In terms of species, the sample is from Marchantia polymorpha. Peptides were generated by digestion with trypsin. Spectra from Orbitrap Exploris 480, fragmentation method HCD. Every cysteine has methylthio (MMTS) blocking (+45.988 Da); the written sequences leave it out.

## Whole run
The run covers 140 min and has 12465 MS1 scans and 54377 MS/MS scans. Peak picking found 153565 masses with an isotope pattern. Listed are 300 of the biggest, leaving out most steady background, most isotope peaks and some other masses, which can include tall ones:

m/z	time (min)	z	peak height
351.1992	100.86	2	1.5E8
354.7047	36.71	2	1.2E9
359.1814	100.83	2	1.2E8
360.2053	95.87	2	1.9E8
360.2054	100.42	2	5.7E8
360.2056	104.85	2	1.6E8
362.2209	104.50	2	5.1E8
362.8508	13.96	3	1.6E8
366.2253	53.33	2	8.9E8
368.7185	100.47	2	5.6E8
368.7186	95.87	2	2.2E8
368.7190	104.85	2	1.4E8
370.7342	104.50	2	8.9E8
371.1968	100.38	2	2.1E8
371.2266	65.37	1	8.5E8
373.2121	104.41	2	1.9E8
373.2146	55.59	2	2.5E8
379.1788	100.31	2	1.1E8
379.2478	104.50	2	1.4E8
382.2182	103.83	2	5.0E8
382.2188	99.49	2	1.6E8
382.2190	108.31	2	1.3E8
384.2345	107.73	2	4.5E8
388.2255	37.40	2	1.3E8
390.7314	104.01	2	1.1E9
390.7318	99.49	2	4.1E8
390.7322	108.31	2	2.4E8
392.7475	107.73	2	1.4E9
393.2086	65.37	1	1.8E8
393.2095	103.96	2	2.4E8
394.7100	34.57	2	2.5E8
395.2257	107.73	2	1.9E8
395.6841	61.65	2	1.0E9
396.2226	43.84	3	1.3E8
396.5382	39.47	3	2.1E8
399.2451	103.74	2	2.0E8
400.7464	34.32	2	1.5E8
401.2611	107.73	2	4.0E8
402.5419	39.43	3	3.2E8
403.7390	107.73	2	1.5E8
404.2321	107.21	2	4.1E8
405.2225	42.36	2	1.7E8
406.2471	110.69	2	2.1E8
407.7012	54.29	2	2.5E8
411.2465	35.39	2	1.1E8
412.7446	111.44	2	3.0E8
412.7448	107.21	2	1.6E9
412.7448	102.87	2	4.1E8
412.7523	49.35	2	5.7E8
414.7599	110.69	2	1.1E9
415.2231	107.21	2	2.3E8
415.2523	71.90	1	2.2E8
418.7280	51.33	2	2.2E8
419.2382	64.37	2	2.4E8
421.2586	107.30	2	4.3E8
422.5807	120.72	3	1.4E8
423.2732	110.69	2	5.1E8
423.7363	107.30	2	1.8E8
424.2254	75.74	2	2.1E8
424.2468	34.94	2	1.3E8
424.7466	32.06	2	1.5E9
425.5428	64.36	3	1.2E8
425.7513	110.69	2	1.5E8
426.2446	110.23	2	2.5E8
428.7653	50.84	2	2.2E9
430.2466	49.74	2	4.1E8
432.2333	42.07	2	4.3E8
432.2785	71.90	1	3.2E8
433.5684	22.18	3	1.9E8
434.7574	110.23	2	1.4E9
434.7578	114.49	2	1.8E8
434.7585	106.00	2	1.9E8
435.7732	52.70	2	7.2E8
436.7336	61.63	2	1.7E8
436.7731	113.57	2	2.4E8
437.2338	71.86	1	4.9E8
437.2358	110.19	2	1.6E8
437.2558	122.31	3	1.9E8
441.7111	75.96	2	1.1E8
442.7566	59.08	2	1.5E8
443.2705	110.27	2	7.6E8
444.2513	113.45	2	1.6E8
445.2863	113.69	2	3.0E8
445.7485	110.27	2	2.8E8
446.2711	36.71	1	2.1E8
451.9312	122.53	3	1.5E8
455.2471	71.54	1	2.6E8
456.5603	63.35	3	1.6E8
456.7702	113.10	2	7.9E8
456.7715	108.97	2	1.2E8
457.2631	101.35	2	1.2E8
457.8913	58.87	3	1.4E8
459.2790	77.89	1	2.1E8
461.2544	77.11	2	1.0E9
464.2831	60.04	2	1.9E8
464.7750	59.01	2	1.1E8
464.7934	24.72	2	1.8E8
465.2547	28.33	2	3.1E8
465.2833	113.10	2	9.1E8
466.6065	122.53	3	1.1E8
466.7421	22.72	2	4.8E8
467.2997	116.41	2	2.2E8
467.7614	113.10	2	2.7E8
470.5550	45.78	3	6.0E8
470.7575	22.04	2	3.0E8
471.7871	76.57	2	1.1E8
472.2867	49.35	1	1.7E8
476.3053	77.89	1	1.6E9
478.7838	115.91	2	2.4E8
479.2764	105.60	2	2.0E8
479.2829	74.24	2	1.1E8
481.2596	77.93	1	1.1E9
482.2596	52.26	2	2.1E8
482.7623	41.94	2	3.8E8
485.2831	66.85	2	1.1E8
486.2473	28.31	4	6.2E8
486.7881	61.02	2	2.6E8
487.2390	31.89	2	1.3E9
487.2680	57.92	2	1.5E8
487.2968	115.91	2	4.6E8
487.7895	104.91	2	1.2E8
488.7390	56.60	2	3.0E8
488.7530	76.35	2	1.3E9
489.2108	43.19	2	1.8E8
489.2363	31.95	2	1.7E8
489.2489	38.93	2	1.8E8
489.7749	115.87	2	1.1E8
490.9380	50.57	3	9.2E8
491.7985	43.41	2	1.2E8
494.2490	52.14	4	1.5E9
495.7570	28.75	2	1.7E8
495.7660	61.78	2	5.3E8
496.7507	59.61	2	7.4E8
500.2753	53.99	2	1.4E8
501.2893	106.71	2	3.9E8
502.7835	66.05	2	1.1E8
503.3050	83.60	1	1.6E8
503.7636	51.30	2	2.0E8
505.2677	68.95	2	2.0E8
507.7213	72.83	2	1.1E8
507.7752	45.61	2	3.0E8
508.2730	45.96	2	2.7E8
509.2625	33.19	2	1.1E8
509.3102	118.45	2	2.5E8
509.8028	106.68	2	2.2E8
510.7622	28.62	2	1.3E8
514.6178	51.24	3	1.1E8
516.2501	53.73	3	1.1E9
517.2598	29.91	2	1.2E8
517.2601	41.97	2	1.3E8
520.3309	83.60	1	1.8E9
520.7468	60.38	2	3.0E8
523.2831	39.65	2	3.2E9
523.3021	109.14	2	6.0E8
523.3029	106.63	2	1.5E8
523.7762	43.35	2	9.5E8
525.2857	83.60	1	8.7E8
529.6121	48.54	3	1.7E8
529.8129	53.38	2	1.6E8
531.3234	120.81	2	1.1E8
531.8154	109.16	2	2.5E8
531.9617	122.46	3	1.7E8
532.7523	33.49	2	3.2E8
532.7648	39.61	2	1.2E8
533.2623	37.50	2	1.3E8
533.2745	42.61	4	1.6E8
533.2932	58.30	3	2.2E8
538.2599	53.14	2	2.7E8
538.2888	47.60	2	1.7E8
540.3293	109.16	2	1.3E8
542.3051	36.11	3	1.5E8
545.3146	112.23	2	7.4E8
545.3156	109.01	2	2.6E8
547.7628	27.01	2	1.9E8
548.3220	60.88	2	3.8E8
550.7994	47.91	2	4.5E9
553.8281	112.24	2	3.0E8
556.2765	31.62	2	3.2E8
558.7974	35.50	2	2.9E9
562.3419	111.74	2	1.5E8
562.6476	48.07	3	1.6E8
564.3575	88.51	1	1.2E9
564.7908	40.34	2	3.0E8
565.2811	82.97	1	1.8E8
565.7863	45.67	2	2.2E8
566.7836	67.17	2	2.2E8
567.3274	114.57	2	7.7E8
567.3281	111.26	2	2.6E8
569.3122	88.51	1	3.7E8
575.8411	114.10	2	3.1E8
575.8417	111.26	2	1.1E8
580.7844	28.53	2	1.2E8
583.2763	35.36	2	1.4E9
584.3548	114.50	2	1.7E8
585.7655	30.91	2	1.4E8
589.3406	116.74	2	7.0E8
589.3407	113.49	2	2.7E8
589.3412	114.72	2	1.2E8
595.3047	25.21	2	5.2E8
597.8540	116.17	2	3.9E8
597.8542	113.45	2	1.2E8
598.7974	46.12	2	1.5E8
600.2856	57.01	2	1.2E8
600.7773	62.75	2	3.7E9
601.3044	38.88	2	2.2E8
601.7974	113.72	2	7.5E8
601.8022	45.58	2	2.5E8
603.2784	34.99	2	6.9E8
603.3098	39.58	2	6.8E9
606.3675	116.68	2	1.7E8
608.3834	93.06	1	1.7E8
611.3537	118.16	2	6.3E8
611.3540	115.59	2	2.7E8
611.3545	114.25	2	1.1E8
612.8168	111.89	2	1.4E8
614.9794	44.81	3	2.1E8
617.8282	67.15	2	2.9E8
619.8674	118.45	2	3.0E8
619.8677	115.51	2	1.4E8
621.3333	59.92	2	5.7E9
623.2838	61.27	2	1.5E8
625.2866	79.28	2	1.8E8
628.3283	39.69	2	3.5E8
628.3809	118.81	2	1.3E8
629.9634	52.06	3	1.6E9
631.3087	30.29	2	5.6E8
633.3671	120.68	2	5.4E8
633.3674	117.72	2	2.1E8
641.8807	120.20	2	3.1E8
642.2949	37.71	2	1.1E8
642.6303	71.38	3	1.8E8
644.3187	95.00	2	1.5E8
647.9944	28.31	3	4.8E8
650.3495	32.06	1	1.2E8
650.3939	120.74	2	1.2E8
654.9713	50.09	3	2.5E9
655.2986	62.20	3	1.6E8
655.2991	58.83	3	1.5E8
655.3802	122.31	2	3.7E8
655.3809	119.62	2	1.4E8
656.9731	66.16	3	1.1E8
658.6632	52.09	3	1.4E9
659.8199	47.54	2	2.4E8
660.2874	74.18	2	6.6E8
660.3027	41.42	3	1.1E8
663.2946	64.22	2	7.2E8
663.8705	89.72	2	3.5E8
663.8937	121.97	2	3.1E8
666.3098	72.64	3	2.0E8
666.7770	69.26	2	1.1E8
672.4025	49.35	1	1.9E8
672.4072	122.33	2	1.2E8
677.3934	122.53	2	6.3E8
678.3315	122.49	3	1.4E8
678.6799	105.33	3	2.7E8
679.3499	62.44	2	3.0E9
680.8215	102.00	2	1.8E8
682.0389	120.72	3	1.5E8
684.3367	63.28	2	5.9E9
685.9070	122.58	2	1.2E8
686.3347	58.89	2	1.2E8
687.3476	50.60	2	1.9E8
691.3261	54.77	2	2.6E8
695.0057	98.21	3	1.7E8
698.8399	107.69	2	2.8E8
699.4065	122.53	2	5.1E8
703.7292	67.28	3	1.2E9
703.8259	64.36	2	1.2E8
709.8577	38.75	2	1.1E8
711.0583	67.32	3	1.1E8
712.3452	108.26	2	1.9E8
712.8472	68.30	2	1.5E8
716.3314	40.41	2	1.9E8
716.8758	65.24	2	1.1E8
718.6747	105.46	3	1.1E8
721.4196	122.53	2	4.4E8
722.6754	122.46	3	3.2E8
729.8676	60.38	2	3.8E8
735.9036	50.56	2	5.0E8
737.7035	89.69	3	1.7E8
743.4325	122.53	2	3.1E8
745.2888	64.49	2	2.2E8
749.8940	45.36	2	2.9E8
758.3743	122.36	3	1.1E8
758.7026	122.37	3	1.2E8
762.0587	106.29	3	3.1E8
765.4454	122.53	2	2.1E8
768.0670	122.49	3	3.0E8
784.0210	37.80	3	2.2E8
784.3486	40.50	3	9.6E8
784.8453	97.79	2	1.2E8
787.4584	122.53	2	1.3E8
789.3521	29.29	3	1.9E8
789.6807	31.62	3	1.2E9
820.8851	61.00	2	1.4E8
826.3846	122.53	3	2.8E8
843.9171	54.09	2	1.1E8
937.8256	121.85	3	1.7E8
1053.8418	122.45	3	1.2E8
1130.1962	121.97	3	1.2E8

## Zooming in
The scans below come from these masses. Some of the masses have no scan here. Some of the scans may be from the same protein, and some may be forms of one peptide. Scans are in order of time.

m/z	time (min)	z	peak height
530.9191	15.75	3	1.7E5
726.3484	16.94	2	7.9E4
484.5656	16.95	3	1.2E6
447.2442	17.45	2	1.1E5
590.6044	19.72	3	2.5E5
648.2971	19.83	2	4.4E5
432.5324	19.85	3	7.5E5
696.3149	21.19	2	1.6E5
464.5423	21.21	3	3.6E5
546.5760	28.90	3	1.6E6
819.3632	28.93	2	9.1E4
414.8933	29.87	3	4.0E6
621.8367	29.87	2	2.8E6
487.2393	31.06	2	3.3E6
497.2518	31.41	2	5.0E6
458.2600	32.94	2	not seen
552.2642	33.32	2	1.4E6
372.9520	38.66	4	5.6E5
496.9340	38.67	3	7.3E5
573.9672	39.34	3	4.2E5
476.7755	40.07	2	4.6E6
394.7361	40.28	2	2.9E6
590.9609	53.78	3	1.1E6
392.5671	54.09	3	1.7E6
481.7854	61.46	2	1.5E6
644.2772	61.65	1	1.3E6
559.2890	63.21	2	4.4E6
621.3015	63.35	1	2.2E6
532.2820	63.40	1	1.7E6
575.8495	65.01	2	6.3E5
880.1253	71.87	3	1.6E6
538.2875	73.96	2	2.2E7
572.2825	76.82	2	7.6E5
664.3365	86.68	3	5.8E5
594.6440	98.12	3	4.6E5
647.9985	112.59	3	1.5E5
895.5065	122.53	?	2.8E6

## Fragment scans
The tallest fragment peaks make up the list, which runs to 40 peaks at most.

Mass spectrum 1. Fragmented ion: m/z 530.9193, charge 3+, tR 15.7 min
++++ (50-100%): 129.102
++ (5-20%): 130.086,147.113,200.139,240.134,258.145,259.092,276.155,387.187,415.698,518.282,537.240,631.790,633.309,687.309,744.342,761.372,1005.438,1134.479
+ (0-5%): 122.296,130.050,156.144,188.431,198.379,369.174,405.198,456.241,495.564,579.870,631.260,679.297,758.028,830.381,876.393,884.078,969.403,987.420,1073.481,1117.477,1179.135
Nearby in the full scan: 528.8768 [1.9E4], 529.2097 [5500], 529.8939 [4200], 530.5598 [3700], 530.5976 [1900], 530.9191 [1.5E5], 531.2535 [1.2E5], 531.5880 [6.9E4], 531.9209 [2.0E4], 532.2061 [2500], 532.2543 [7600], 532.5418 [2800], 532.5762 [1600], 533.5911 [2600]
Assigned peaks: 147.113 = y1 +K, 276.155 = y2 +E, 405.198 = y3 +E, 518.282 = y4 +L, 633.309 = y5 +D, 761.372 = y6 +Q, 876.393 = y7 +D, 1005.438 = y8 +E, 1134.479 = y9 +E, 631.790 = y10^2+ +K, 200.139 = b2 +AK, 830.381 = b7, 415.698 = b7^2+, 1073.481 = b9 +QD, 537.240 = b9^2+, 129.102 = y1-H2O, 130.086 = y1-NH3, 258.145 = y2-H2O, 387.187 = y3-H2O, 744.342 = y6-NH3, 987.420 = y8-H2O, 687.309 = y11-H2O^2+, 259.092 = internal EE
Call: AKEKEEDQDLEEK
Estimated confidence: 99%

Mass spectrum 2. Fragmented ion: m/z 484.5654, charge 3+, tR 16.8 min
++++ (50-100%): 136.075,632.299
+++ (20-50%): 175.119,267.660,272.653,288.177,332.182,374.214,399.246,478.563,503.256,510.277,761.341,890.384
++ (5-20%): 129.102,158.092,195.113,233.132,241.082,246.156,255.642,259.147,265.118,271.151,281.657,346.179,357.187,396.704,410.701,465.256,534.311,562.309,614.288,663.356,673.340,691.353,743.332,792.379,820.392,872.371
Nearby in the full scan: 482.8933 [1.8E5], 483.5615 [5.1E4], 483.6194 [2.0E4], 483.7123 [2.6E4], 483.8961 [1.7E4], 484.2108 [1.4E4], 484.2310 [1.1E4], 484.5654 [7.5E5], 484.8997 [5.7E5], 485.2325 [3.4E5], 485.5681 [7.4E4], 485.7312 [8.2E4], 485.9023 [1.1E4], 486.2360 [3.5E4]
Assigned peaks: 175.119 = y1 +R, 246.156 = y2 +A, 374.214 = y3 +Q, 503.256 = y4 +E, 632.299 = y5 +E, 761.341 = y6 +E, 890.384 = y7 +E, 271.151 = b2 +RN, 399.246 = b3 +K, 562.309 = b4 +Y, 281.657 = b4^2+, 691.353 = b5 +E, 346.179 = b5^2+, 820.392 = b6 +E, 410.701 = b6^2+, 158.092 = y1-NH3, 357.187 = y3-NH3, 614.288 = y5-H2O, 743.332 = y6-H2O, 872.371 = y7-H2O, 272.653 = b4-H2O^2+, 673.340 = b5-H2O, 534.311 = a4, 663.356 = a5, 478.563 = p-H2O^3+, 136.075 = imm(Y)
Call: RNKYEEEEQAR
Estimated confidence: 99%

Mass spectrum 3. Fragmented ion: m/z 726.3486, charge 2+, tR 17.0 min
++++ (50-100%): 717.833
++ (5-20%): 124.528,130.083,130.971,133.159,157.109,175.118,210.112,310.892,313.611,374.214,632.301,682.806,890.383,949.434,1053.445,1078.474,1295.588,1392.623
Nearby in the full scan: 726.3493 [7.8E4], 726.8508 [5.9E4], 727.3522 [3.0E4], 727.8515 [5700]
The same neutral mass as scan 2, at another charge and at about the same time. Recurring here: scan 2's y1, y3, y5 and y7.
Assigned peaks: 175.118 = y1 +R, 374.214 = y3 +QA, 632.301 = y5 +EE, 890.383 = y7 +EE, 1053.445 = y8 +Y, 1295.588 = y10 +NK, 949.434 = b7, 1078.474 = b8 +E, 157.109 = y1-H2O, 717.833 = p-NH3^2+
Call: RNKYEEEEQAR
Estimated confidence: 99%

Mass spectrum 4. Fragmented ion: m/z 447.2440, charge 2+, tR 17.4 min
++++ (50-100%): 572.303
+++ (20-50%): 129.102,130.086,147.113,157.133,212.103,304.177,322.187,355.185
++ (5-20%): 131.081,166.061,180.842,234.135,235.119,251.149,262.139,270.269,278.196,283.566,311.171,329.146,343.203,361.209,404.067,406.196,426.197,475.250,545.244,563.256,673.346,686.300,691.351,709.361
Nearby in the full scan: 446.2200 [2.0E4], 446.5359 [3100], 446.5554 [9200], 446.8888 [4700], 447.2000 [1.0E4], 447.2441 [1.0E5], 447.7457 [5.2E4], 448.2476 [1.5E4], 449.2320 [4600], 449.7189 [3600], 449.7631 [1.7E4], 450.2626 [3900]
Assigned peaks: 147.113 = y1 +K, 262.139 = y2 +D, 361.209 = y3 +V, 475.250 = y4 +N, 572.303 = y5 +P, 709.361 = y6 +H, 355.185 = y6^2+, 322.187 = b3 +ALH, 129.102 = y1-H2O, 130.086 = y1-NH3, 691.351 = y6-H2O, 304.177 = b3-H2O, 157.133 = a2, 212.103 = internal PN, 235.119 = internal HP, 251.149 = internal LH, 311.171 = internal PNV, 329.146 = internal NVD, 426.197 = internal PNVD
Call: ALHPNVDK
Estimated confidence: 99%

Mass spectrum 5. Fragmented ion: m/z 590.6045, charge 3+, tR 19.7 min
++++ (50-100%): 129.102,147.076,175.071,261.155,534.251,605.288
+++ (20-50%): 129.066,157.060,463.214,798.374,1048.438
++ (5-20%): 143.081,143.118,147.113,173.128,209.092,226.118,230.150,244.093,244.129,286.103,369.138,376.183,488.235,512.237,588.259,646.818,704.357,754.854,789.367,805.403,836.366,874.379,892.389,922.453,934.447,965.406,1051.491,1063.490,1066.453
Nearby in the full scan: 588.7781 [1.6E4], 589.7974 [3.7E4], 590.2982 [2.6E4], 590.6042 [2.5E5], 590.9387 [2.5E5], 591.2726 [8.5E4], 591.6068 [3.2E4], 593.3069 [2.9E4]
Assigned peaks: 147.113 = y1 +K, 261.155 = y2 +N, 376.183 = y3 +D, 463.214 = y4 +S, 534.251 = y5 +A, 605.288 = y6 +A, 704.357 = y7 +V, 805.403 = y8 +T, 934.447 = y9 +E, 1063.490 = y10 +E, 646.818 = y12^2+ +TK, 754.854 = y14^2+ +SE, 798.374 = y15^2+ +S, 175.071 = b2 +SS, 836.366 = b8, 965.406 = b9 +E, 1066.453 = b10 +T, 129.102 = y1-H2O, 244.129 = y2-NH3, 588.259 = y6-NH3, 789.367 = y15-H2O^2+, 157.060 = b2-H2O, 244.093 = b3-H2O, 1048.438 = b10-H2O, 147.076 = a2, 143.081 = internal AA, 230.150 = internal TK, 488.235 = internal ETKE
Call: SSSSETKEETVAASDNK
Estimated confidence: 99%

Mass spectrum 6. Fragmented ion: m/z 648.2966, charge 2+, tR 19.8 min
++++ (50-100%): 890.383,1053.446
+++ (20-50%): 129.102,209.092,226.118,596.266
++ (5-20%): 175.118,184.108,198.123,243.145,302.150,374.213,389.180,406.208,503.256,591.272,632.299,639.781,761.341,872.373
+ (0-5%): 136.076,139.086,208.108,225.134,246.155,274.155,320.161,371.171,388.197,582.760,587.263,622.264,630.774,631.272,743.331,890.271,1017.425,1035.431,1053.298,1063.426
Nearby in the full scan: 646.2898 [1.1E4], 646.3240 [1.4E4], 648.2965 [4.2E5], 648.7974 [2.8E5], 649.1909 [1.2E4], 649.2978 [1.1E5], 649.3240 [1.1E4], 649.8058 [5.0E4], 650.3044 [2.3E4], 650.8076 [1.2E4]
Compared with scan 2, this peptide measures about 156.10 Da lighter. Shared peaks include that scan's y1, y2, y3, y4, y5, y6 and y7. Moved by the same mass: that scan's b3 to 243.145 (b2 here), b4 to 406.208 (b3 here).
Assigned peaks: 175.118 = y1 +R, 246.155 = y2 +A, 374.213 = y3 +Q, 503.256 = y4 +E, 632.299 = y5 +E, 761.341 = y6 +E, 890.383 = y7 +E, 1053.446 = y8 +Y, 591.272 = y9^2+ +K, 243.145 = b2 +NK, 406.208 = b3 +Y, 743.331 = y6-H2O, 872.373 = y7-H2O, 1035.431 = y8-H2O, 582.760 = y9-NH3^2+, 225.134 = b2-H2O, 226.118 = b2-NH3, 388.197 = b3-H2O, 389.180 = b3-NH3, 639.781 = p-NH3^2+, 136.076 = imm(Y)
Call: NKYEEEEQAR
Estimated confidence: 99%

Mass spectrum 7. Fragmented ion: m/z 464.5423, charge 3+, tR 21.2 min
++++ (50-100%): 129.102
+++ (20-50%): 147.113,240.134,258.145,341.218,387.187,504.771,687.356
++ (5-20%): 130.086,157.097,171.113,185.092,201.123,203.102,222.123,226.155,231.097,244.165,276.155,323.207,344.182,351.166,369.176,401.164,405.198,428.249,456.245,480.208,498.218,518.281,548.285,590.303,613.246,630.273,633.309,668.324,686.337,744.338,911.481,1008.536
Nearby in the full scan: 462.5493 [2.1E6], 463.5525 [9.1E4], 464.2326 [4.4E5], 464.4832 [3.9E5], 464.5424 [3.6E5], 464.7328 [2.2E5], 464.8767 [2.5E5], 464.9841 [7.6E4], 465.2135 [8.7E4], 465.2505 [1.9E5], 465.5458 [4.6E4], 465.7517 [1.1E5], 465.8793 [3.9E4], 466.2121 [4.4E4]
Compared with scan 1, the neutral mass is about 199.13 Da lighter. Shared peaks include that scan's y1, y2, y3, y4 and y5.
Assigned peaks: 147.113 = y1 +K, 276.155 = y2 +E, 405.198 = y3 +E, 203.102 = y3^2+, 518.281 = y4 +L, 633.309 = y5 +D, 258.145 = b2 +EK, 387.187 = b3 +E, 129.102 = y1-H2O, 130.086 = y1-NH3, 744.338 = y6-NH3, 240.134 = b2-H2O, 369.176 = b3-H2O, 185.092 = b3-H2O^2+, 498.218 = b4-H2O, 613.246 = b5-H2O
Call: EKEEDQDLEEK
Estimated confidence: 99%
Likely also present: TEKPTSDSPPKEESPPK (4+, m/z 464.23): 231.097 = b2, 244.165 = y2, 341.218 = y3, 428.249 = y4, 456.245 = b4, 686.337 = y6, 911.481 = y8, 1008.536 = y9

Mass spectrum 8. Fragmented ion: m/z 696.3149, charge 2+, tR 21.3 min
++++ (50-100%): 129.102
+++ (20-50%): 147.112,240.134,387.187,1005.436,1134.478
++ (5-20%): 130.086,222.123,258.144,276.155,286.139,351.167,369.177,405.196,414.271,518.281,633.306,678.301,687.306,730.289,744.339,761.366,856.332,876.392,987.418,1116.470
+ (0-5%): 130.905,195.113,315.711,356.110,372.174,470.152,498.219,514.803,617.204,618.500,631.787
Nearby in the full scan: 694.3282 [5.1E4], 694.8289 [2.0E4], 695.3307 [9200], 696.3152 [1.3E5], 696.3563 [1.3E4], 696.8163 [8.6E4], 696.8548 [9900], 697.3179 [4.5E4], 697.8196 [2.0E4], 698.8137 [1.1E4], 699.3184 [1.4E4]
The same neutral mass as scan 7, in a different charge state and at about the same time. Shared peaks include that scan's b2, b3, y1, y2, y3, y4 and y5.
Assigned peaks: 147.112 = y1 +K, 276.155 = y2 +E, 405.196 = y3 +E, 518.281 = y4 +L, 633.306 = y5 +D, 761.366 = y6 +Q, 876.392 = y7 +D, 1005.436 = y8 +E, 1134.478 = y9 +E, 631.787 = y10^2+ +K, 258.144 = b2 +EK, 387.187 = b3 +E, 987.418 = b8, 1116.470 = b9 +E, 129.102 = y1-H2O, 130.086 = y1-NH3, 744.339 = y6-NH3, 240.134 = b2-H2O, 369.177 = b3-H2O, 498.219 = b4-H2O, 856.332 = b7-H2O, 687.306 = p-H2O^2+, 372.174 = internal LEE
Call: EKEEDQDLEEK
Estimated confidence: 90%

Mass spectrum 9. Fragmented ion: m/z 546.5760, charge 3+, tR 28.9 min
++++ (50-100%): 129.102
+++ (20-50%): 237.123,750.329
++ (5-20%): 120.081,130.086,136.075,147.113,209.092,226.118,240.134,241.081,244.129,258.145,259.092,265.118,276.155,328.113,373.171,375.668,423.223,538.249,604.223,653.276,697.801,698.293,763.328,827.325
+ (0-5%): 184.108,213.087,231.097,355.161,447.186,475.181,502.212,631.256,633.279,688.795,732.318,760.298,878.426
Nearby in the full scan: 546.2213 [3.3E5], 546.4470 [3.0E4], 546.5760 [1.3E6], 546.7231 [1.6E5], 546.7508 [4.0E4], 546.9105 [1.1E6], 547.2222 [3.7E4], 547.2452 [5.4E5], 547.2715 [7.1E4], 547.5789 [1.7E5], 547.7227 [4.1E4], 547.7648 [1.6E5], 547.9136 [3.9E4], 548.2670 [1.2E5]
Assigned peaks: 147.113 = y1 +K, 276.155 = y2 +E, 423.223 = y3 +F, 538.249 = y4 +D, 653.276 = y5 +D, 750.329 = y6 +P, 375.668 = y6^2+, 878.426 = y7 +K, 633.279 = y10^2+ +EEE, 697.801 = y11^2+ +E, 244.129 = b2 +DK, 373.171 = b3 +E, 502.212 = b4 +E, 631.256 = b5 +E, 760.298 = b6 +E, 129.102 = y1-H2O, 130.086 = y1-NH3, 258.145 = y2-H2O, 732.318 = y6-H2O, 688.795 = y11-H2O^2+, 226.118 = b2-H2O, 355.161 = b3-H2O, 213.087 = internal PD, 231.097 = internal EE-CO, 241.081 = internal EE-H2O, 259.092 = internal EE, 328.113 = internal PDD, 475.181 = internal PDDF, 604.223 = internal PDDFE, 120.081 = imm(F)
Call: DKEEEEKPDDFEK
Estimated confidence: 99%

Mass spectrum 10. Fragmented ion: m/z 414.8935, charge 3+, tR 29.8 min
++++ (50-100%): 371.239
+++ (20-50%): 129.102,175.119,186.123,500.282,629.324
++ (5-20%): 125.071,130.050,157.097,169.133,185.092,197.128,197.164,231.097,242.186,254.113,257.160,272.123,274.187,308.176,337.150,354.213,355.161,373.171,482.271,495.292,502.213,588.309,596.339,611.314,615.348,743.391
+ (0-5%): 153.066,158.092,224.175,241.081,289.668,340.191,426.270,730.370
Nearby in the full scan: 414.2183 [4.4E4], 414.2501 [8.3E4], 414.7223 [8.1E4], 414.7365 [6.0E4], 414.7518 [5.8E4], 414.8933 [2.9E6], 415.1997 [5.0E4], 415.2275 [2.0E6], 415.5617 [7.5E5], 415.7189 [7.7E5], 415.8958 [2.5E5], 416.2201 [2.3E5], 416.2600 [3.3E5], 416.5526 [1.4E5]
Assigned peaks: 175.119 = y1 +R, 274.187 = y2 +V, 371.239 = y3 +P, 186.123 = y3^2+, 500.282 = y4 +E, 629.324 = y5 +E, 730.370 = y6 +T, 242.186 = b2 +KL, 426.270 = b4 +PS, 743.391 = b7 +STE, 158.092 = y1-NH3, 354.213 = y3-NH3, 482.271 = y4-H2O, 611.314 = y5-H2O, 224.175 = b2-H2O, 495.292 = b5-H2O, 596.339 = b6-H2O, 157.097 = internal PS-CO, 169.133 = internal PV-CO, 185.092 = internal PS, 197.128 = internal PV, 231.097 = internal TE, 254.113 = internal PSS-H2O, 272.123 = internal PSS, 373.171 = internal PSST, 502.213 = internal PSSTE
Call: KLPSSTEEPVR
Estimated confidence: 99%

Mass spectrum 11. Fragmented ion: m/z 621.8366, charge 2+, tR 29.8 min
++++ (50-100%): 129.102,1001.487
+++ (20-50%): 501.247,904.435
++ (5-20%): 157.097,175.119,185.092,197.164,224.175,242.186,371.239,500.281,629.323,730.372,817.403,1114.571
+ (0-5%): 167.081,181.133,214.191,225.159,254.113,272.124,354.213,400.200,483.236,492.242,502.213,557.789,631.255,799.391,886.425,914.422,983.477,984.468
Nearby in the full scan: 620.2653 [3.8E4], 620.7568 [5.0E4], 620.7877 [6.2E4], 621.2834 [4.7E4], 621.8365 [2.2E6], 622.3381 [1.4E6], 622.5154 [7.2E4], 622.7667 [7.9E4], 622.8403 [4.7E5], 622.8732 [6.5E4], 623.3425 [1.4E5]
The same neutral mass as scan 10, in a different charge state and at about the same time. Shared peaks include that scan's b2, y1, y3, y4, y5 and y6.
Assigned peaks: 175.119 = y1 +R, 371.239 = y3 +PV, 500.281 = y4 +E, 629.323 = y5 +E, 730.372 = y6 +T, 817.403 = y7 +S, 904.435 = y8 +S, 1001.487 = y9 +P, 501.247 = y9^2+, 1114.571 = y10 +L, 557.789 = y10^2+, 242.186 = b2 +KL, 354.213 = y3-NH3, 799.391 = y7-H2O, 400.200 = y7-H2O^2+, 886.425 = y8-H2O, 983.477 = y9-H2O, 984.468 = y9-NH3, 492.242 = y9-H2O^2+, 224.175 = b2-H2O, 225.159 = b2-NH3, 214.191 = a2, 157.097 = internal PS-CO, 167.081 = internal PS-H2O, 185.092 = internal PS, 254.113 = internal PSS-H2O, 272.124 = internal PSS, 502.213 = internal PSSTE, 631.255 = internal PSSTEE
Call: KLPSSTEEPVR
Estimated confidence: 99%

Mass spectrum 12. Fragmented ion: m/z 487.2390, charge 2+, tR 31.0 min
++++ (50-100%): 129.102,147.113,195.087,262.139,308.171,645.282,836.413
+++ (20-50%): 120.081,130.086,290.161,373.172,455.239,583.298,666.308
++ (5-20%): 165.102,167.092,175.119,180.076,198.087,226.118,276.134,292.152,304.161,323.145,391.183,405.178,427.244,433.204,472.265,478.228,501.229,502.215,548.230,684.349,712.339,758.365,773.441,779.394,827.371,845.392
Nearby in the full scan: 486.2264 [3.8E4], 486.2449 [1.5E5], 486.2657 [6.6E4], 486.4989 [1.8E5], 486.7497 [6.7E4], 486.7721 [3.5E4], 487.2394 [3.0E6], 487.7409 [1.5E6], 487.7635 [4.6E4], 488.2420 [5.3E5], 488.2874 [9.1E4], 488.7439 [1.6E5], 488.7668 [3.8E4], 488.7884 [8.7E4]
Assigned peaks: 147.113 = y1 +K, 262.139 = y2 +D, 391.183 = y3 +E, 666.308 = y5 +FQ, 779.394 = y6 +I, 836.413 = y7 +G, 195.087 = b2 +HG, 308.171 = b3 +I, 455.239 = b4 +F, 583.298 = b5 +Q, 292.152 = b5^2+, 712.339 = b6 +E, 827.371 = b7 +D, 129.102 = y1-H2O, 130.086 = y1-NH3, 373.172 = y3-H2O, 501.229 = y4-H2O, 502.215 = y4-NH3, 290.161 = b3-H2O, 405.178 = b7-H2O^2+, 167.092 = a2, 427.244 = a4, 684.349 = a6, 276.134 = internal FQ, 120.081 = imm(F)
Call: HGIFQEDK
Estimated confidence: 99%

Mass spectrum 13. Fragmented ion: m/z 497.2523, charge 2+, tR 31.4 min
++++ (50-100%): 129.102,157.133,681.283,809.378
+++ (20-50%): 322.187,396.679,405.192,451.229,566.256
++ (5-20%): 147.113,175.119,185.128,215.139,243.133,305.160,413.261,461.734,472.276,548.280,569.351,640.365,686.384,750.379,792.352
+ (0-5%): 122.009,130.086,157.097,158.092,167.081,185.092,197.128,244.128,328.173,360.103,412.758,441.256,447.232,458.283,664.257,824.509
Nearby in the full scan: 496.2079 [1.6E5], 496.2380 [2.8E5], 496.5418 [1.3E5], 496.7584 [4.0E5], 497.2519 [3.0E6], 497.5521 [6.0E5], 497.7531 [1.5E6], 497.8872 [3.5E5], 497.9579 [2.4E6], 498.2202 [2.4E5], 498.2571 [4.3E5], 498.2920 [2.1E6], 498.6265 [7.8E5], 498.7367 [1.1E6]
Assigned peaks: 175.119 = y1 +R, 322.187 = y2 +F, 451.229 = y3 +E, 566.256 = y4 +D, 681.283 = y5 +D, 809.378 = y6 +K, 405.192 = y6^2+, 461.734 = y7^2+ +I, 185.128 = b2 +AI, 158.092 = y1-NH3, 305.160 = y2-NH3, 664.257 = y5-NH3, 792.352 = y6-NH3, 396.679 = y6-NH3^2+, 157.133 = a2, 244.128 = internal KD, 360.103 = internal DDE
Call: AIKDDEFR
Estimated confidence: 99%
Likely also present: RGNIKPSVPAPVEK (3+, m/z 497.96): 147.113 = y1, 328.173 = b3, 441.256 = b4, 472.276 = y4, 569.351 = b5, 640.365 = y6

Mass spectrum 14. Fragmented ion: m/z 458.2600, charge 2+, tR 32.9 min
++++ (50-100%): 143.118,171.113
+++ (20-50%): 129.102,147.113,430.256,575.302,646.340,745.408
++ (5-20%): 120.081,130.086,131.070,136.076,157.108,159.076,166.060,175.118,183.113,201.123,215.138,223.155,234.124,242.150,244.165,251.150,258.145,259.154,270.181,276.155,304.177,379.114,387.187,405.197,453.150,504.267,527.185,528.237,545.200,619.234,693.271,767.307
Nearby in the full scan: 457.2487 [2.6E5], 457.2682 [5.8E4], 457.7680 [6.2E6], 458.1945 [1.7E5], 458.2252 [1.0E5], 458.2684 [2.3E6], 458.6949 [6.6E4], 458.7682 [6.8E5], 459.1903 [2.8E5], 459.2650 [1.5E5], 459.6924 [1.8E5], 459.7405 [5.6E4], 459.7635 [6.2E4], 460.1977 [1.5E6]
Assigned peaks: 147.113 = y1 +K, 276.155 = y2 +E, 405.197 = y3 +E, 504.267 = y4 +V, 575.302 = y5 +A, 646.340 = y6 +A, 745.408 = y7 +V, 171.113 = b2 +AV, 270.181 = b3 +V, 129.102 = y1-H2O, 130.086 = y1-NH3, 258.145 = y2-H2O, 387.187 = y3-H2O, 143.118 = a2, 242.150 = internal VAA
Call: AVVAAVEEK
Estimated confidence: 99%

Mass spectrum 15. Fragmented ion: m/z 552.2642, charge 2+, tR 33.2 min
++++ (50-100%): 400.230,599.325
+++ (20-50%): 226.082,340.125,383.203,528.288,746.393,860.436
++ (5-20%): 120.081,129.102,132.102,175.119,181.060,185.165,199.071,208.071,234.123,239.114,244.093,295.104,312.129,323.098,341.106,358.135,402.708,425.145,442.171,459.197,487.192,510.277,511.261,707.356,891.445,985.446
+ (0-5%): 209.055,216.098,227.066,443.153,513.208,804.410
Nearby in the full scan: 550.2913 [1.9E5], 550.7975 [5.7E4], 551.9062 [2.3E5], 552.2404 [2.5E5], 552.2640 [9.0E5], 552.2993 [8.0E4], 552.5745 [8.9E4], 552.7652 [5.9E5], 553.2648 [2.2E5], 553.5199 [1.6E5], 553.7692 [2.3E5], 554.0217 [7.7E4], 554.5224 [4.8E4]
Assigned peaks: 175.119 = y1 +R, 400.230 = y4 +PGA, 528.288 = y5 +Q, 599.325 = y6 +A, 746.393 = y7 +F, 860.436 = y8 +N, 244.093 = b2 +EN, 358.135 = b3 +N, 383.203 = y4-NH3, 511.261 = y5-NH3, 226.082 = b2-H2O, 227.066 = b2-NH3, 340.125 = b3-H2O, 341.106 = b3-NH3, 487.192 = b4-H2O, 216.098 = a2, 120.081 = imm(F)
Call: ENNFAQPGAR
Estimated confidence: 99%

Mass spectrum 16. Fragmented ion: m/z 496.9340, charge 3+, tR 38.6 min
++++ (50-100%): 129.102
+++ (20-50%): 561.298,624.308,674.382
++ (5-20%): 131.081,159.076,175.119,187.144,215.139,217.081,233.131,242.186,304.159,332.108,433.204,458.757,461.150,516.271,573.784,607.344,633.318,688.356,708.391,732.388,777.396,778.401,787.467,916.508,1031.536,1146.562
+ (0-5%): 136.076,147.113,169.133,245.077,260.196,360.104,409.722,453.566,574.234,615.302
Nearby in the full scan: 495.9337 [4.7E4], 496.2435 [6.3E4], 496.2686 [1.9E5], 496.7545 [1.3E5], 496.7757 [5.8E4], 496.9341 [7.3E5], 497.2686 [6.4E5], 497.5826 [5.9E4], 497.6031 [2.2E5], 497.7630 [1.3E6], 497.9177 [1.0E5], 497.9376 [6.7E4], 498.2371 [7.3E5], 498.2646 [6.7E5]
Assigned peaks: 175.119 = y1 +R, 304.159 = y2 +E, 433.204 = y3 +E, 561.298 = y4 +K, 674.382 = y5 +I, 787.467 = y6 +L, 916.508 = y7 +E, 458.757 = y7^2+, 1031.536 = y8 +D, 516.271 = y8^2+, 1146.562 = y9 +D, 573.784 = y9^2+, 624.308 = y10^2+ +T, 688.356 = y11^2+ +K, 242.186 = b2 +LK, 615.302 = y10-H2O^2+, 217.081 = internal TD, 245.077 = internal DE, 332.108 = internal TDD, 360.104 = internal DDE, 461.150 = internal TDDE
Call: LKTDDELIKEER
Estimated confidence: 99%

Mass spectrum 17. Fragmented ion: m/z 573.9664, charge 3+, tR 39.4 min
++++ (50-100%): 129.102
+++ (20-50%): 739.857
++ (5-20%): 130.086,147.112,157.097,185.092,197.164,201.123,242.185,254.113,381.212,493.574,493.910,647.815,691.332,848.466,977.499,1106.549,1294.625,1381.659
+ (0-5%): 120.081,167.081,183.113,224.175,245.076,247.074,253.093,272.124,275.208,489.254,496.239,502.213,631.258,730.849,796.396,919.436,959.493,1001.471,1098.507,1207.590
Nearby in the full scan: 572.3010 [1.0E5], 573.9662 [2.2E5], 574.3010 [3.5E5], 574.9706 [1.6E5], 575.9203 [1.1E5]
Compared with scan 10, the neutral mass is about 477.22 Da heavier. Shared peaks include scan 10's b2. Moved by the same mass: that scan's y3 to 848.466 (y7 here), y4 to 977.499 (y8 here), y5 to 1106.549 (y9 here), y6 to 1207.590 (y10 here).
Assigned peaks: 147.112 = y1 +K, 381.212 = y3 +SF, 496.239 = y4 +N[Deamidated], 848.466 = y7 +PVR, 977.499 = y8 +E, 489.254 = y8^2+, 1106.549 = y9 +E, 1207.590 = y10 +T, 1294.625 = y11 +S, 647.815 = y11^2+, 1381.659 = y12 +S, 691.332 = y12^2+, 739.857 = y13^2+ +P, 493.574 = y13^3+, 796.396 = y14^2+ +L, 242.185 = b2 +KL, 129.102 = y1-H2O, 130.086 = y1-NH3, 959.493 = y8-H2O, 730.849 = y13-H2O^2+, 224.175 = b2-H2O, 157.097 = internal PS-CO, 167.081 = internal PS-H2O, 185.092 = internal PS, 254.113 = internal PSS-H2O, 272.124 = internal PSS, 502.213 = internal PSSTE, 631.258 = internal PSSTEE, 120.081 = imm(F), 493.910 = y13^3+ isotope
Call: KLPSSTEEPVRN[Deamidated]SFK
Estimated confidence: 98%

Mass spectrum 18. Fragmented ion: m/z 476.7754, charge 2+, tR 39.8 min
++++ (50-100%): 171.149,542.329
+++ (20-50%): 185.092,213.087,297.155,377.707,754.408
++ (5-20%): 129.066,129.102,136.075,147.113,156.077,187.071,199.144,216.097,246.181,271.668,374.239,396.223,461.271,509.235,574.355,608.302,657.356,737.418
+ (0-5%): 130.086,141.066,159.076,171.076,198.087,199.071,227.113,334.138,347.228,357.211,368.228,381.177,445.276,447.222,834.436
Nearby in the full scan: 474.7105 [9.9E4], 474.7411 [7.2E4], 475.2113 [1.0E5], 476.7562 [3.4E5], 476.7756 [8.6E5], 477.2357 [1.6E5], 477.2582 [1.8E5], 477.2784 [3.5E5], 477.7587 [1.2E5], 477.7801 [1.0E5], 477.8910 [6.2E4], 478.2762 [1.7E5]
Assigned peaks: 147.113 = y1 +K, 246.181 = y2 +V, 374.239 = y3 +Q, 445.276 = y4 +A, 542.329 = y5 +P, 271.668 = y5^2+, 657.356 = y6 +D, 754.408 = y7 +P, 377.707 = y7^2+, 199.144 = b2 +VV, 129.102 = y1-H2O, 130.086 = y1-NH3, 357.211 = y3-NH3, 171.149 = a2, 185.092 = internal PD-CO, 213.087 = internal PD, 297.155 = internal PAQ, 381.177 = internal PDPA, 396.223 = internal PAQV, 509.235 = internal PDPAQ, 608.302 = internal PDPAQV
Call: VVPDPAQVK
Estimated confidence: 99%

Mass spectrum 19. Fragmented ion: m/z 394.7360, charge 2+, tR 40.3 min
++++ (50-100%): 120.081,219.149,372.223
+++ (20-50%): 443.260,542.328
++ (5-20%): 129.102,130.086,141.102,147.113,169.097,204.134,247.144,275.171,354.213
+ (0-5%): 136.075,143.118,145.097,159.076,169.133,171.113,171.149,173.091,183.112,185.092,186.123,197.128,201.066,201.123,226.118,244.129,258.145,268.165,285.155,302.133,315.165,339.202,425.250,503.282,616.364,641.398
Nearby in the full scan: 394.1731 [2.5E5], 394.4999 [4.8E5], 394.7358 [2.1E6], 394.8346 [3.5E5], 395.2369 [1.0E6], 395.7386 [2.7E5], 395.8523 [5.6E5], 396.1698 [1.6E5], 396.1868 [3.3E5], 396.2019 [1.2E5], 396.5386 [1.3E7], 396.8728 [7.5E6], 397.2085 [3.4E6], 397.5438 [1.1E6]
Assigned peaks: 147.113 = y1 +K, 204.134 = y2 +G, 275.171 = y3 +A, 372.223 = y4 +P, 443.260 = y5 +A, 542.328 = y6 +V, 641.398 = y7 +V, 247.144 = b2 +FV, 129.102 = y1-H2O, 130.086 = y1-NH3, 186.123 = y2-H2O, 258.145 = y3-NH3, 354.213 = y4-H2O, 219.149 = a2, 141.102 = internal AP-CO, 143.118 = internal VA-CO, 169.097 = internal AP, 171.113 = internal VA, 226.118 = internal PAG, 268.165 = internal VAP, 339.202 = internal VAPA, 120.081 = imm(F)
Call: FVVAPAGK
Estimated confidence: 99%

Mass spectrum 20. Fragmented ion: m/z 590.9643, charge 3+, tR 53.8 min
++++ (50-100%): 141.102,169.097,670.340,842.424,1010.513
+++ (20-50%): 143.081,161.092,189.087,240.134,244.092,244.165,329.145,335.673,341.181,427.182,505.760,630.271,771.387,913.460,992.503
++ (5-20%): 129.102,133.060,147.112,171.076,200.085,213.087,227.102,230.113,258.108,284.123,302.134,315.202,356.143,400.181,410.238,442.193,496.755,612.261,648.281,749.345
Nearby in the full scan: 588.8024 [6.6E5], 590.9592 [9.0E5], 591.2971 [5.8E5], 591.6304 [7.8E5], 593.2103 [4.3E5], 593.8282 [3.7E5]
Assigned peaks: 147.112 = y1 +K, 244.165 = y2 +P, 315.202 = y3 +A, 670.340 = y6 +PEE, 335.673 = y6^2+, 771.387 = y7 +T, 842.424 = y8 +A, 913.460 = y9 +A, 1010.513 = y10 +P, 505.760 = y10^2+, 189.087 = b2 +ST, 648.281 = b7, 129.102 = y1-H2O, 992.503 = y10-H2O, 496.755 = y10-H2O^2+, 171.076 = b2-H2O, 258.108 = b3-H2O, 329.145 = b4-H2O, 400.181 = b5-H2O, 630.271 = b7-H2O, 161.092 = a2, 141.102 = internal PA-CO, 143.081 = internal AA, 169.097 = internal PA, 227.102 = internal PE, 230.113 = internal SAA, 240.134 = internal PAA, 284.123 = internal AET-H2O, 302.134 = internal AET, 341.181 = internal PAAT, 356.143 = internal PEE, 427.182 = internal PEEA
Call: STSAAETIPAATPEEAPK
Estimated confidence: 99%

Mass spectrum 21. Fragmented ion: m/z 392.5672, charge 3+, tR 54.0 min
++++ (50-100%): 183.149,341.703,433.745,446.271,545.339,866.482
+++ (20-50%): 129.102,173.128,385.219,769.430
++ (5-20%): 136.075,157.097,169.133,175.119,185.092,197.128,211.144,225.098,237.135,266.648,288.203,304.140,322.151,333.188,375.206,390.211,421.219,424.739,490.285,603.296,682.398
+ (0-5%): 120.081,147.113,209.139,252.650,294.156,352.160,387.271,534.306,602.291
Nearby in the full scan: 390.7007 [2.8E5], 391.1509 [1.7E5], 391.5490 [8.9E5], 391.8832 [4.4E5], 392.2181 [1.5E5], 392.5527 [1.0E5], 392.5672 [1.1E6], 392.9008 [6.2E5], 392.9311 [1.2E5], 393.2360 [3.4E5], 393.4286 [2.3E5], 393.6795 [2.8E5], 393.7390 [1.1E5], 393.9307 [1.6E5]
Assigned peaks: 175.119 = y1 +R, 333.188 = y3 +TG, 446.271 = y4 +L, 545.339 = y5 +V, 682.398 = y6 +H, 341.703 = y6^2+, 769.430 = y7 +S, 385.219 = y7^2+, 866.482 = y8 +P, 433.745 = y8^2+, 490.285 = y9^2+ +I, 197.128 = b2 +VP, 424.739 = y8-H2O^2+, 169.133 = a2, 157.097 = internal PS-CO, 183.149 = internal PI-CO, 185.092 = internal PS, 209.139 = internal HV-CO, 211.144 = internal PI, 225.098 = internal SH, 237.135 = internal HV, 304.140 = internal PSH-H2O, 322.151 = internal PSH, 421.219 = internal PSHV, 534.306 = internal PSHVL
Call: VPIPSHVLTGR
Estimated confidence: 99%

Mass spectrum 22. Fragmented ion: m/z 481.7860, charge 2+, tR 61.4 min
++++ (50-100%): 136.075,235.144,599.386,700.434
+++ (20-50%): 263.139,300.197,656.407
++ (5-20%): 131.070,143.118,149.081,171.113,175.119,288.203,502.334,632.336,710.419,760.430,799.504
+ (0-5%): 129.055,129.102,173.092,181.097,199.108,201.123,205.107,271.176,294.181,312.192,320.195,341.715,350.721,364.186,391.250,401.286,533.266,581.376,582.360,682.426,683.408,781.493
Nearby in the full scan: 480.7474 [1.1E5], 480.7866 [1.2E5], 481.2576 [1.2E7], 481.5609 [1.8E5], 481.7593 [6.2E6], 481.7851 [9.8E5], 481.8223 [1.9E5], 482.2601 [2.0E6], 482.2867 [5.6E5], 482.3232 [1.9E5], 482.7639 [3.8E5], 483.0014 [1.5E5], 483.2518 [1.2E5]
Assigned peaks: 175.119 = y1 +R, 288.203 = y2 +I, 401.286 = y3 +I, 502.334 = y4 +T, 599.386 = y5 +P, 300.197 = y5^2+, 700.434 = y6 +T, 350.721 = y6^2+, 799.504 = y7 +V, 263.139 = b2 +YV, 364.186 = b3 +T, 271.176 = y2-NH3, 581.376 = y5-H2O, 582.360 = y5-NH3, 682.426 = y6-H2O, 683.408 = y6-NH3, 341.715 = y6-H2O^2+, 781.493 = y7-H2O, 391.250 = y7-H2O^2+, 235.144 = a2, 171.113 = internal TP-CO, 181.097 = internal TP-H2O, 199.108 = internal TP, 201.123 = internal VT, 294.181 = internal PTI-H2O, 312.192 = internal PTI, 136.075 = imm(Y)
Call: YVTPTIIR
Estimated confidence: 99%

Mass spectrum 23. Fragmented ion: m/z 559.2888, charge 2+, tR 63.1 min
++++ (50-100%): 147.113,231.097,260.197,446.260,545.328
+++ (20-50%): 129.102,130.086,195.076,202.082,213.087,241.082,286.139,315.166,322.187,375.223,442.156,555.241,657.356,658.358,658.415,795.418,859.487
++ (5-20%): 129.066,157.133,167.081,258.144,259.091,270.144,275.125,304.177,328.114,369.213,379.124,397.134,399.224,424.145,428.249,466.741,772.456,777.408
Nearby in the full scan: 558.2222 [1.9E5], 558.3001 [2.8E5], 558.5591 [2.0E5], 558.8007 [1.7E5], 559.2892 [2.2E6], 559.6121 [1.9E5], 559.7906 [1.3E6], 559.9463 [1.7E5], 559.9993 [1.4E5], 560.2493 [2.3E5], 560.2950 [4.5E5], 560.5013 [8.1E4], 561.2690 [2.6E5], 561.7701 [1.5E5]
Assigned peaks: 147.113 = y1 +K, 260.197 = y2 +L, 375.223 = y3 +D, 446.260 = y4 +A, 545.328 = y5 +V, 658.415 = y6 +L, 772.456 = y7 +N, 859.487 = y8 +S, 259.091 = b2 +EE, 129.102 = y1-H2O, 130.086 = y1-NH3, 428.249 = y4-H2O, 241.082 = b2-H2O, 328.114 = b3-H2O, 442.156 = b4-H2O, 555.241 = b5-H2O, 231.097 = a2, 202.082 = internal SN, 286.139 = internal VAD, 315.166 = internal SNL, 399.224 = internal LVAD
Call: EESNLVADLK
Estimated confidence: 99%

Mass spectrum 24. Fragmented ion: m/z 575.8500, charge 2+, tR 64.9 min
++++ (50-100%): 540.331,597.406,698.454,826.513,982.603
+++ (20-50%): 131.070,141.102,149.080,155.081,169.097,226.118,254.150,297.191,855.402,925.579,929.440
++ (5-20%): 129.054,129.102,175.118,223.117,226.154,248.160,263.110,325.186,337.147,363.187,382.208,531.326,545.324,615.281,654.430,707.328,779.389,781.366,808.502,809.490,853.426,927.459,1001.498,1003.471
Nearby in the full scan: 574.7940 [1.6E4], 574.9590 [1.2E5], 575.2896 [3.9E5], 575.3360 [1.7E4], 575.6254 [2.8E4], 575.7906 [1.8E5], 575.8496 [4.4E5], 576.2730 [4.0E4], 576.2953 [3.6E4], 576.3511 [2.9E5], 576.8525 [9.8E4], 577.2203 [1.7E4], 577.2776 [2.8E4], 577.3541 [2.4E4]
Assigned peaks: 175.118 = y1 +R, 597.406 = y5, 698.454 = y6 +T, 826.513 = y7 +Q, 925.579 = y8 +V, 982.603 = y9 +G, 540.331 = y10^2+ +P, 169.097 = b2 +AP, 226.118 = b3 +G, 325.186 = b4 +V, 808.502 = y7-H2O, 809.490 = y7-NH3, 531.326 = y10-H2O^2+, 141.102 = a2, 297.191 = a4, 155.081 = internal PG, 254.150 = internal PGV, 382.208 = internal PGVQ
Call: APGVQTPLIVR
Estimated confidence: 99%

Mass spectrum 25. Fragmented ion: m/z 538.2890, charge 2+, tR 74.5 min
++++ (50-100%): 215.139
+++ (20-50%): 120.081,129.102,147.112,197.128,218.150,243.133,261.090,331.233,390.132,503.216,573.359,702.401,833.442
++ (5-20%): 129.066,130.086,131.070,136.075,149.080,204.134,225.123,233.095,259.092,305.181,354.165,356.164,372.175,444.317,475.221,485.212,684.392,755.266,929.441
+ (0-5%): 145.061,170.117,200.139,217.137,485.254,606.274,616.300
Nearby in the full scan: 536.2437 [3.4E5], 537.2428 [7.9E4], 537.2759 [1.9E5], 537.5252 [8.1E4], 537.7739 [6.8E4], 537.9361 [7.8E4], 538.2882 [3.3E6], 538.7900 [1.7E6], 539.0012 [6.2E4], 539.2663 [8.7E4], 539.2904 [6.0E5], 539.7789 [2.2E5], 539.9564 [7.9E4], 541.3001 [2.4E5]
Assigned peaks: 147.112 = y1 +K, 218.150 = y2 +A, 331.233 = y3 +I, 444.317 = y4 +I, 573.359 = y5 +E, 702.401 = y6 +E, 833.442 = y7 +M, 243.133 = b2 +EI, 503.216 = b4 +ME, 129.102 = y1-H2O, 130.086 = y1-NH3, 200.139 = y2-H2O, 684.392 = y6-H2O, 225.123 = b2-H2O, 356.164 = b3-H2O, 215.139 = a2, 475.221 = a4, 233.095 = internal ME-CO, 259.092 = internal EE, 261.090 = internal ME, 354.165 = internal EEI-H2O, 372.175 = internal EEI, 390.132 = internal MEE
Call: EIMEEIIAK
Estimated confidence: 99%

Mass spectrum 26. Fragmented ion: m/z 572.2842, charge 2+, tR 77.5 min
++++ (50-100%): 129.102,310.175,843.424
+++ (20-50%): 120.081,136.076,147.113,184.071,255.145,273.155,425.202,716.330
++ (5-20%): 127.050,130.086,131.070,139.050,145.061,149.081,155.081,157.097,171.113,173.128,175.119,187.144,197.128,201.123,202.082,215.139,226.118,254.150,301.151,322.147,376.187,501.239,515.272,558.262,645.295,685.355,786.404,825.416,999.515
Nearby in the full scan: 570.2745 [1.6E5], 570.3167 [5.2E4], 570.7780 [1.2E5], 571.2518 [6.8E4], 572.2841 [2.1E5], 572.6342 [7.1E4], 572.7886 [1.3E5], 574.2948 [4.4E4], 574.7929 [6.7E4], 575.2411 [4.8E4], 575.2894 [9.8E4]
Assigned peaks: 147.113 = y1 +K, 310.175 = y2 +Y, 425.202 = y3 +D, 685.355 = y5 +IF, 786.404 = y6 +T, 843.424 = y7 +G, 999.515 = y9 +GV, 145.061 = b2 +GS, 202.082 = b3 +G, 301.151 = b4 +V, 129.102 = y1-H2O, 130.086 = y1-NH3, 825.416 = y7-H2O, 127.050 = b2-H2O, 184.071 = b3-H2O, 273.155 = a4, 157.097 = internal GV, 187.144 = internal TI-CO, 197.128 = internal TI-H2O, 215.139 = internal TI, 376.187 = internal IFD, 120.081 = imm(F), 136.076 = imm(Y)
Call: GSGVGTIFDYK
Estimated confidence: 99%

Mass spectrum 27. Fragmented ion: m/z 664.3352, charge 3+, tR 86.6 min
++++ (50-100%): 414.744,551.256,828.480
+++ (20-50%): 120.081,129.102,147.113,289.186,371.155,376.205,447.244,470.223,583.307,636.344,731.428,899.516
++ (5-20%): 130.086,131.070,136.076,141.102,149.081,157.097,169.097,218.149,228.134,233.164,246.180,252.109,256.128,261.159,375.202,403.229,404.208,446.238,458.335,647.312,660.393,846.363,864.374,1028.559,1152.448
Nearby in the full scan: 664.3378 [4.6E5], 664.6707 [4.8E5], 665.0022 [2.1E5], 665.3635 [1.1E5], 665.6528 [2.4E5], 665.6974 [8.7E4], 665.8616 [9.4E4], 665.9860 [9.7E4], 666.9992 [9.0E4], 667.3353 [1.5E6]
Assigned peaks: 147.113 = y1 +K, 246.180 = y2 +V, 458.335 = y4 +VI, 660.393 = y6 +SD, 731.428 = y7 +A, 828.480 = y8 +P, 414.744 = y8^2+, 899.516 = y9 +A, 1028.559 = y10 +E, 636.344 = y13^2+ +SGV, 228.134 = b2 +LN, 864.374 = b8, 129.102 = y1-H2O, 130.086 = y1-NH3, 846.363 = b8-H2O, 141.102 = internal AP-CO, 157.097 = internal GV, 169.097 = internal AP, 256.128 = internal PAS, 371.155 = internal PASD, 470.223 = internal PASDV, 583.307 = internal PASDVI, 120.081 = imm(F)
Call: LNDTEFSGVEAPASDVIVK
Estimated confidence: 99%

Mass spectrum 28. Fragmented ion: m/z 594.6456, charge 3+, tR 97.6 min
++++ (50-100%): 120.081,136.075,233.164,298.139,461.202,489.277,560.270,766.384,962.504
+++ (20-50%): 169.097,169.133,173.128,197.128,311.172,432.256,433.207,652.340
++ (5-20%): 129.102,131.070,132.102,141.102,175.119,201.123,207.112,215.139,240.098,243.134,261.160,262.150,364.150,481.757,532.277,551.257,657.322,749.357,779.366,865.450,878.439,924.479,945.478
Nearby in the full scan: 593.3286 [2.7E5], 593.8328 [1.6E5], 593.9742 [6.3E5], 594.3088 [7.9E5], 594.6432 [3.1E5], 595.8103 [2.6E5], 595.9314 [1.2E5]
Assigned peaks: 175.119 = y1 +R, 262.150 = y2 +S, 432.256 = y4 +GL, 489.277 = y5 +G, 652.340 = y6 +Y, 766.384 = y7 +N, 865.450 = y8 +V, 962.504 = y9 +P, 481.757 = y9^2+, 261.160 = b2 +FI, 749.357 = y7-NH3, 945.478 = y9-NH3, 233.164 = a2, 141.102 = internal PA-CO, 169.097 = internal PA, 169.133 = internal VP-CO, 173.128 = internal LS-CO, 197.128 = internal VP, 201.123 = internal LS, 298.139 = internal PAE, 311.172 = internal PVN, 364.150 = internal AEY, 461.202 = internal PAEY, 560.270 = internal PAEYV, 657.322 = internal PAEYVP, 120.081 = imm(F), 136.075 = imm(Y)
Call: FIPAEYVPVNYGGLSR
Estimated confidence: 99%

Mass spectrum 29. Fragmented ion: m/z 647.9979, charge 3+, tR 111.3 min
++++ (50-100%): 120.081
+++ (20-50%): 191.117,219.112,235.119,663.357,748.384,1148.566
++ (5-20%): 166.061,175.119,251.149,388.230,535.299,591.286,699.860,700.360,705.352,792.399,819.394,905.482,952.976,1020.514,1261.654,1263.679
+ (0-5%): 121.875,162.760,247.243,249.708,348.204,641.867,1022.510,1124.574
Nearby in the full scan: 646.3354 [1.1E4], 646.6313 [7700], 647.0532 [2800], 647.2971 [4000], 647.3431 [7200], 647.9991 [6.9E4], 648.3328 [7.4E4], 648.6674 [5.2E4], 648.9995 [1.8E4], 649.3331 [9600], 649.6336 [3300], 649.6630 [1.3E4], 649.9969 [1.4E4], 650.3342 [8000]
Assigned peaks: 175.119 = y1 +R, 388.230 = y3 +VN, 535.299 = y4 +F, 663.357 = y6 +GA, 792.399 = y7 +E, 905.482 = y8 +L, 1020.514 = y9 +D, 1148.566 = y10 +Q, 1261.654 = y11 +L, 699.860 = y12^2+ +H, 748.384 = y13^2+ +P, 219.112 = b2 +FA, 191.117 = a2, 235.119 = internal PH, 251.149 = internal HL, 348.204 = internal PHL, 591.286 = internal PHLQD, 120.081 = imm(F), 700.360 = y12^2+ isotope
Call: FALDPHLQDLEGAFVNR
Estimated confidence: 99%

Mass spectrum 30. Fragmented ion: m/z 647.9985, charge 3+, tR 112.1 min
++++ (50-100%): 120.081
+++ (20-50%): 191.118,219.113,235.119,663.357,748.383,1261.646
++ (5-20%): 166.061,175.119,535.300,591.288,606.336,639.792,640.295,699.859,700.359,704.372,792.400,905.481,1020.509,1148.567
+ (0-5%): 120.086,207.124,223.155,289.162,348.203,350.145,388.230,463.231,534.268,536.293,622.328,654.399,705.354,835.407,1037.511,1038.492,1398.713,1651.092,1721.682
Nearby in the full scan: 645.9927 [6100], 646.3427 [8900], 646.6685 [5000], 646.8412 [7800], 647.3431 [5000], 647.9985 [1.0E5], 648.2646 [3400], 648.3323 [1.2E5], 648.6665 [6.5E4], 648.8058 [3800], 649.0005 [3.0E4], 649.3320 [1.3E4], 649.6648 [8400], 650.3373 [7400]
The same precursor as scan 29. Recurring here: that scan's y6, y7, y8, y9, y10, y11, y12^2+ and y13^2+.
Assigned peaks: 175.119 = y1 +R, 289.162 = y2 +N, 388.230 = y3 +V, 535.300 = y4 +F, 606.336 = y5 +A, 663.357 = y6 +G, 792.400 = y7 +E, 905.481 = y8 +L, 1020.509 = y9 +D, 1148.567 = y10 +Q, 1261.646 = y11 +L, 1398.713 = y12 +H, 699.859 = y12^2+, 748.383 = y13^2+ +P, 219.113 = b2 +FA, 1037.511 = b9, 622.328 = y11-H2O^2+, 191.118 = a2, 207.124 = internal PH-CO, 235.119 = internal PH, 348.203 = internal PHL, 350.145 = internal DPH, 463.231 = internal LDPH, 591.288 = internal PHLQD, 704.372 = internal PHLQDL, 120.081 = imm(F), 700.359 = y12^2+ isotope
Call: FALDPHLQDLEGAFVNR
Estimated confidence: 99%

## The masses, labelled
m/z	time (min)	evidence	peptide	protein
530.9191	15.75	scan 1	AKEKEEDQDLEEK	Nucleolar protein 14 (A0A176VRH7)
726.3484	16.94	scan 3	RNKYEEEEQAR	Uncharacterized protein (A0A176VT94)
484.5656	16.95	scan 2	RNKYEEEEQAR	Uncharacterized protein (A0A176VT94)
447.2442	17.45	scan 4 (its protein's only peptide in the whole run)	ALHPNVDK	Uncharacterized protein (A0A176VNA5) (rests on one peptide)
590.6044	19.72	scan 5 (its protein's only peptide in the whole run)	SSSSETKEETVAASDNK	YTH domain-containing protein (A0AAF6AJV1) (rests on one peptide)
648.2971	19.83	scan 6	NKYEEEEQAR	Uncharacterized protein (A0A176VT94)
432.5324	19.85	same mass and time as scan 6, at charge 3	NKYEEEEQAR	Uncharacterized protein (A0A176VT94)
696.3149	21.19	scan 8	EKEEDQDLEEK	Nucleolar protein 14 (A0A176VRH7)
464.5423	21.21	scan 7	EKEEDQDLEEK	Nucleolar protein 14 (A0A176VRH7)
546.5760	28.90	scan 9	DKEEEEKPDDFEK	Nucleolar protein 14 (A0A176VRH7)
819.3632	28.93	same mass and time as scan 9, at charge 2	DKEEEEKPDDFEK	Nucleolar protein 14 (A0A176VRH7)
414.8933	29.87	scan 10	KLPSSTEEPVR	CRAL-TRIO domain-containing protein (A0A176WI20)
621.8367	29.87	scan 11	KLPSSTEEPVR	CRAL-TRIO domain-containing protein (A0A176WI20)
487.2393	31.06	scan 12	HGIFQEDK	Uncharacterized protein (A0A176VT94)
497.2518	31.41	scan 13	AIKDDEFR	CRAL-TRIO domain-containing protein (A0A176WI20)
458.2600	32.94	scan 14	AVVAAVEEK	CRAL-TRIO domain-containing protein (A0A176WI20)
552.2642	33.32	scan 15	ENNFAQPGAR	Catalase (A0A176WER9)
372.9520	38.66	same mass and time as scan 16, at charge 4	LKTDDELIKEER	Nucleolar protein 14 (A0A176VRH7)
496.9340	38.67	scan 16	LKTDDELIKEER	Nucleolar protein 14 (A0A176VRH7)
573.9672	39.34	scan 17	KLPSSTEEPVRN[Deamidated]SFK	CRAL-TRIO domain-containing protein (A0A176WI20)
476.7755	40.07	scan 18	VVPDPAQVK	Uncharacterized protein (A0A176VT94)
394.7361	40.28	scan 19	FVVAPAGK	CRAL-TRIO domain-containing protein (A0A176WI20)
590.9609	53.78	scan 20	STSAAETIPAATPEEAPK	CRAL-TRIO domain-containing protein (A0A176WI20)
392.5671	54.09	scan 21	VPIPSHVLTGR	Catalase (A0A176WER9)
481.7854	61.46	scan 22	YVTPTIIR	Uncharacterized protein (A0A176VT94)
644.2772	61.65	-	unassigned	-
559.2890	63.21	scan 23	EESNLVADLK	CRAL-TRIO domain-containing protein (A0A176WI20)
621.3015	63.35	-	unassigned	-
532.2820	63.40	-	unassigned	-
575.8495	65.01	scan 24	APGVQTPLIVR	Catalase (A0A176WER9)
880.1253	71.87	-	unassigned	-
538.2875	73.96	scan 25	EIMEEIIAK	Nucleolar protein 14 (A0A176VRH7)
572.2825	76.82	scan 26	GSGVGTIFDYK	Uncharacterized protein (A0A176VT94)
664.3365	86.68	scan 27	LNDTEFSGVEAPASDVIVK	CRAL-TRIO domain-containing protein (A0A176WI20)
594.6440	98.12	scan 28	FIPAEYVPVNYGGLSR	CRAL-TRIO domain-containing protein (A0A176WI20)
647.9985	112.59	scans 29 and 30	FALDPHLQDLEGAFVNR	Uncharacterized protein (A0A176VT94)
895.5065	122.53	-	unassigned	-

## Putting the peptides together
- Scans 1, 7, 8, 9, 16 and 25: 5 peptides of Nucleolar protein 14 (AXG93_777s1130, A0A176VRH7). These scans cover residues 203-211, 220-232, 275-287 and 304-315 of its 976 residues.
- Scans 2, 3, 6, 12, 18, 22, 26, 29 and 30: 7 peptides of Uncharacterized protein (AXG93_4079s1300, A0A176VT94). These scans cover residues 150-160, 194-201, 271-279, 405-412, 533-549 and 568-578 of its 737 residues.
- Scans 10, 11, 13, 14, 17, 19, 20, 23, 27 and 28: 9 peptides of CRAL-TRIO domain-containing protein (AXG93_1838s1060, A0A176WI20). These scans cover residues 36-53, 86-95, 112-119, 192-200, 512-519, 527-561 and 613-627 of its 666 residues.
- Scans 15, 21 and 24: 3 peptides of Catalase (AXG93_3415s1390, A0A176WER9). These scans cover residues 157-167, 471-481 and 490-499 of its 557 residues.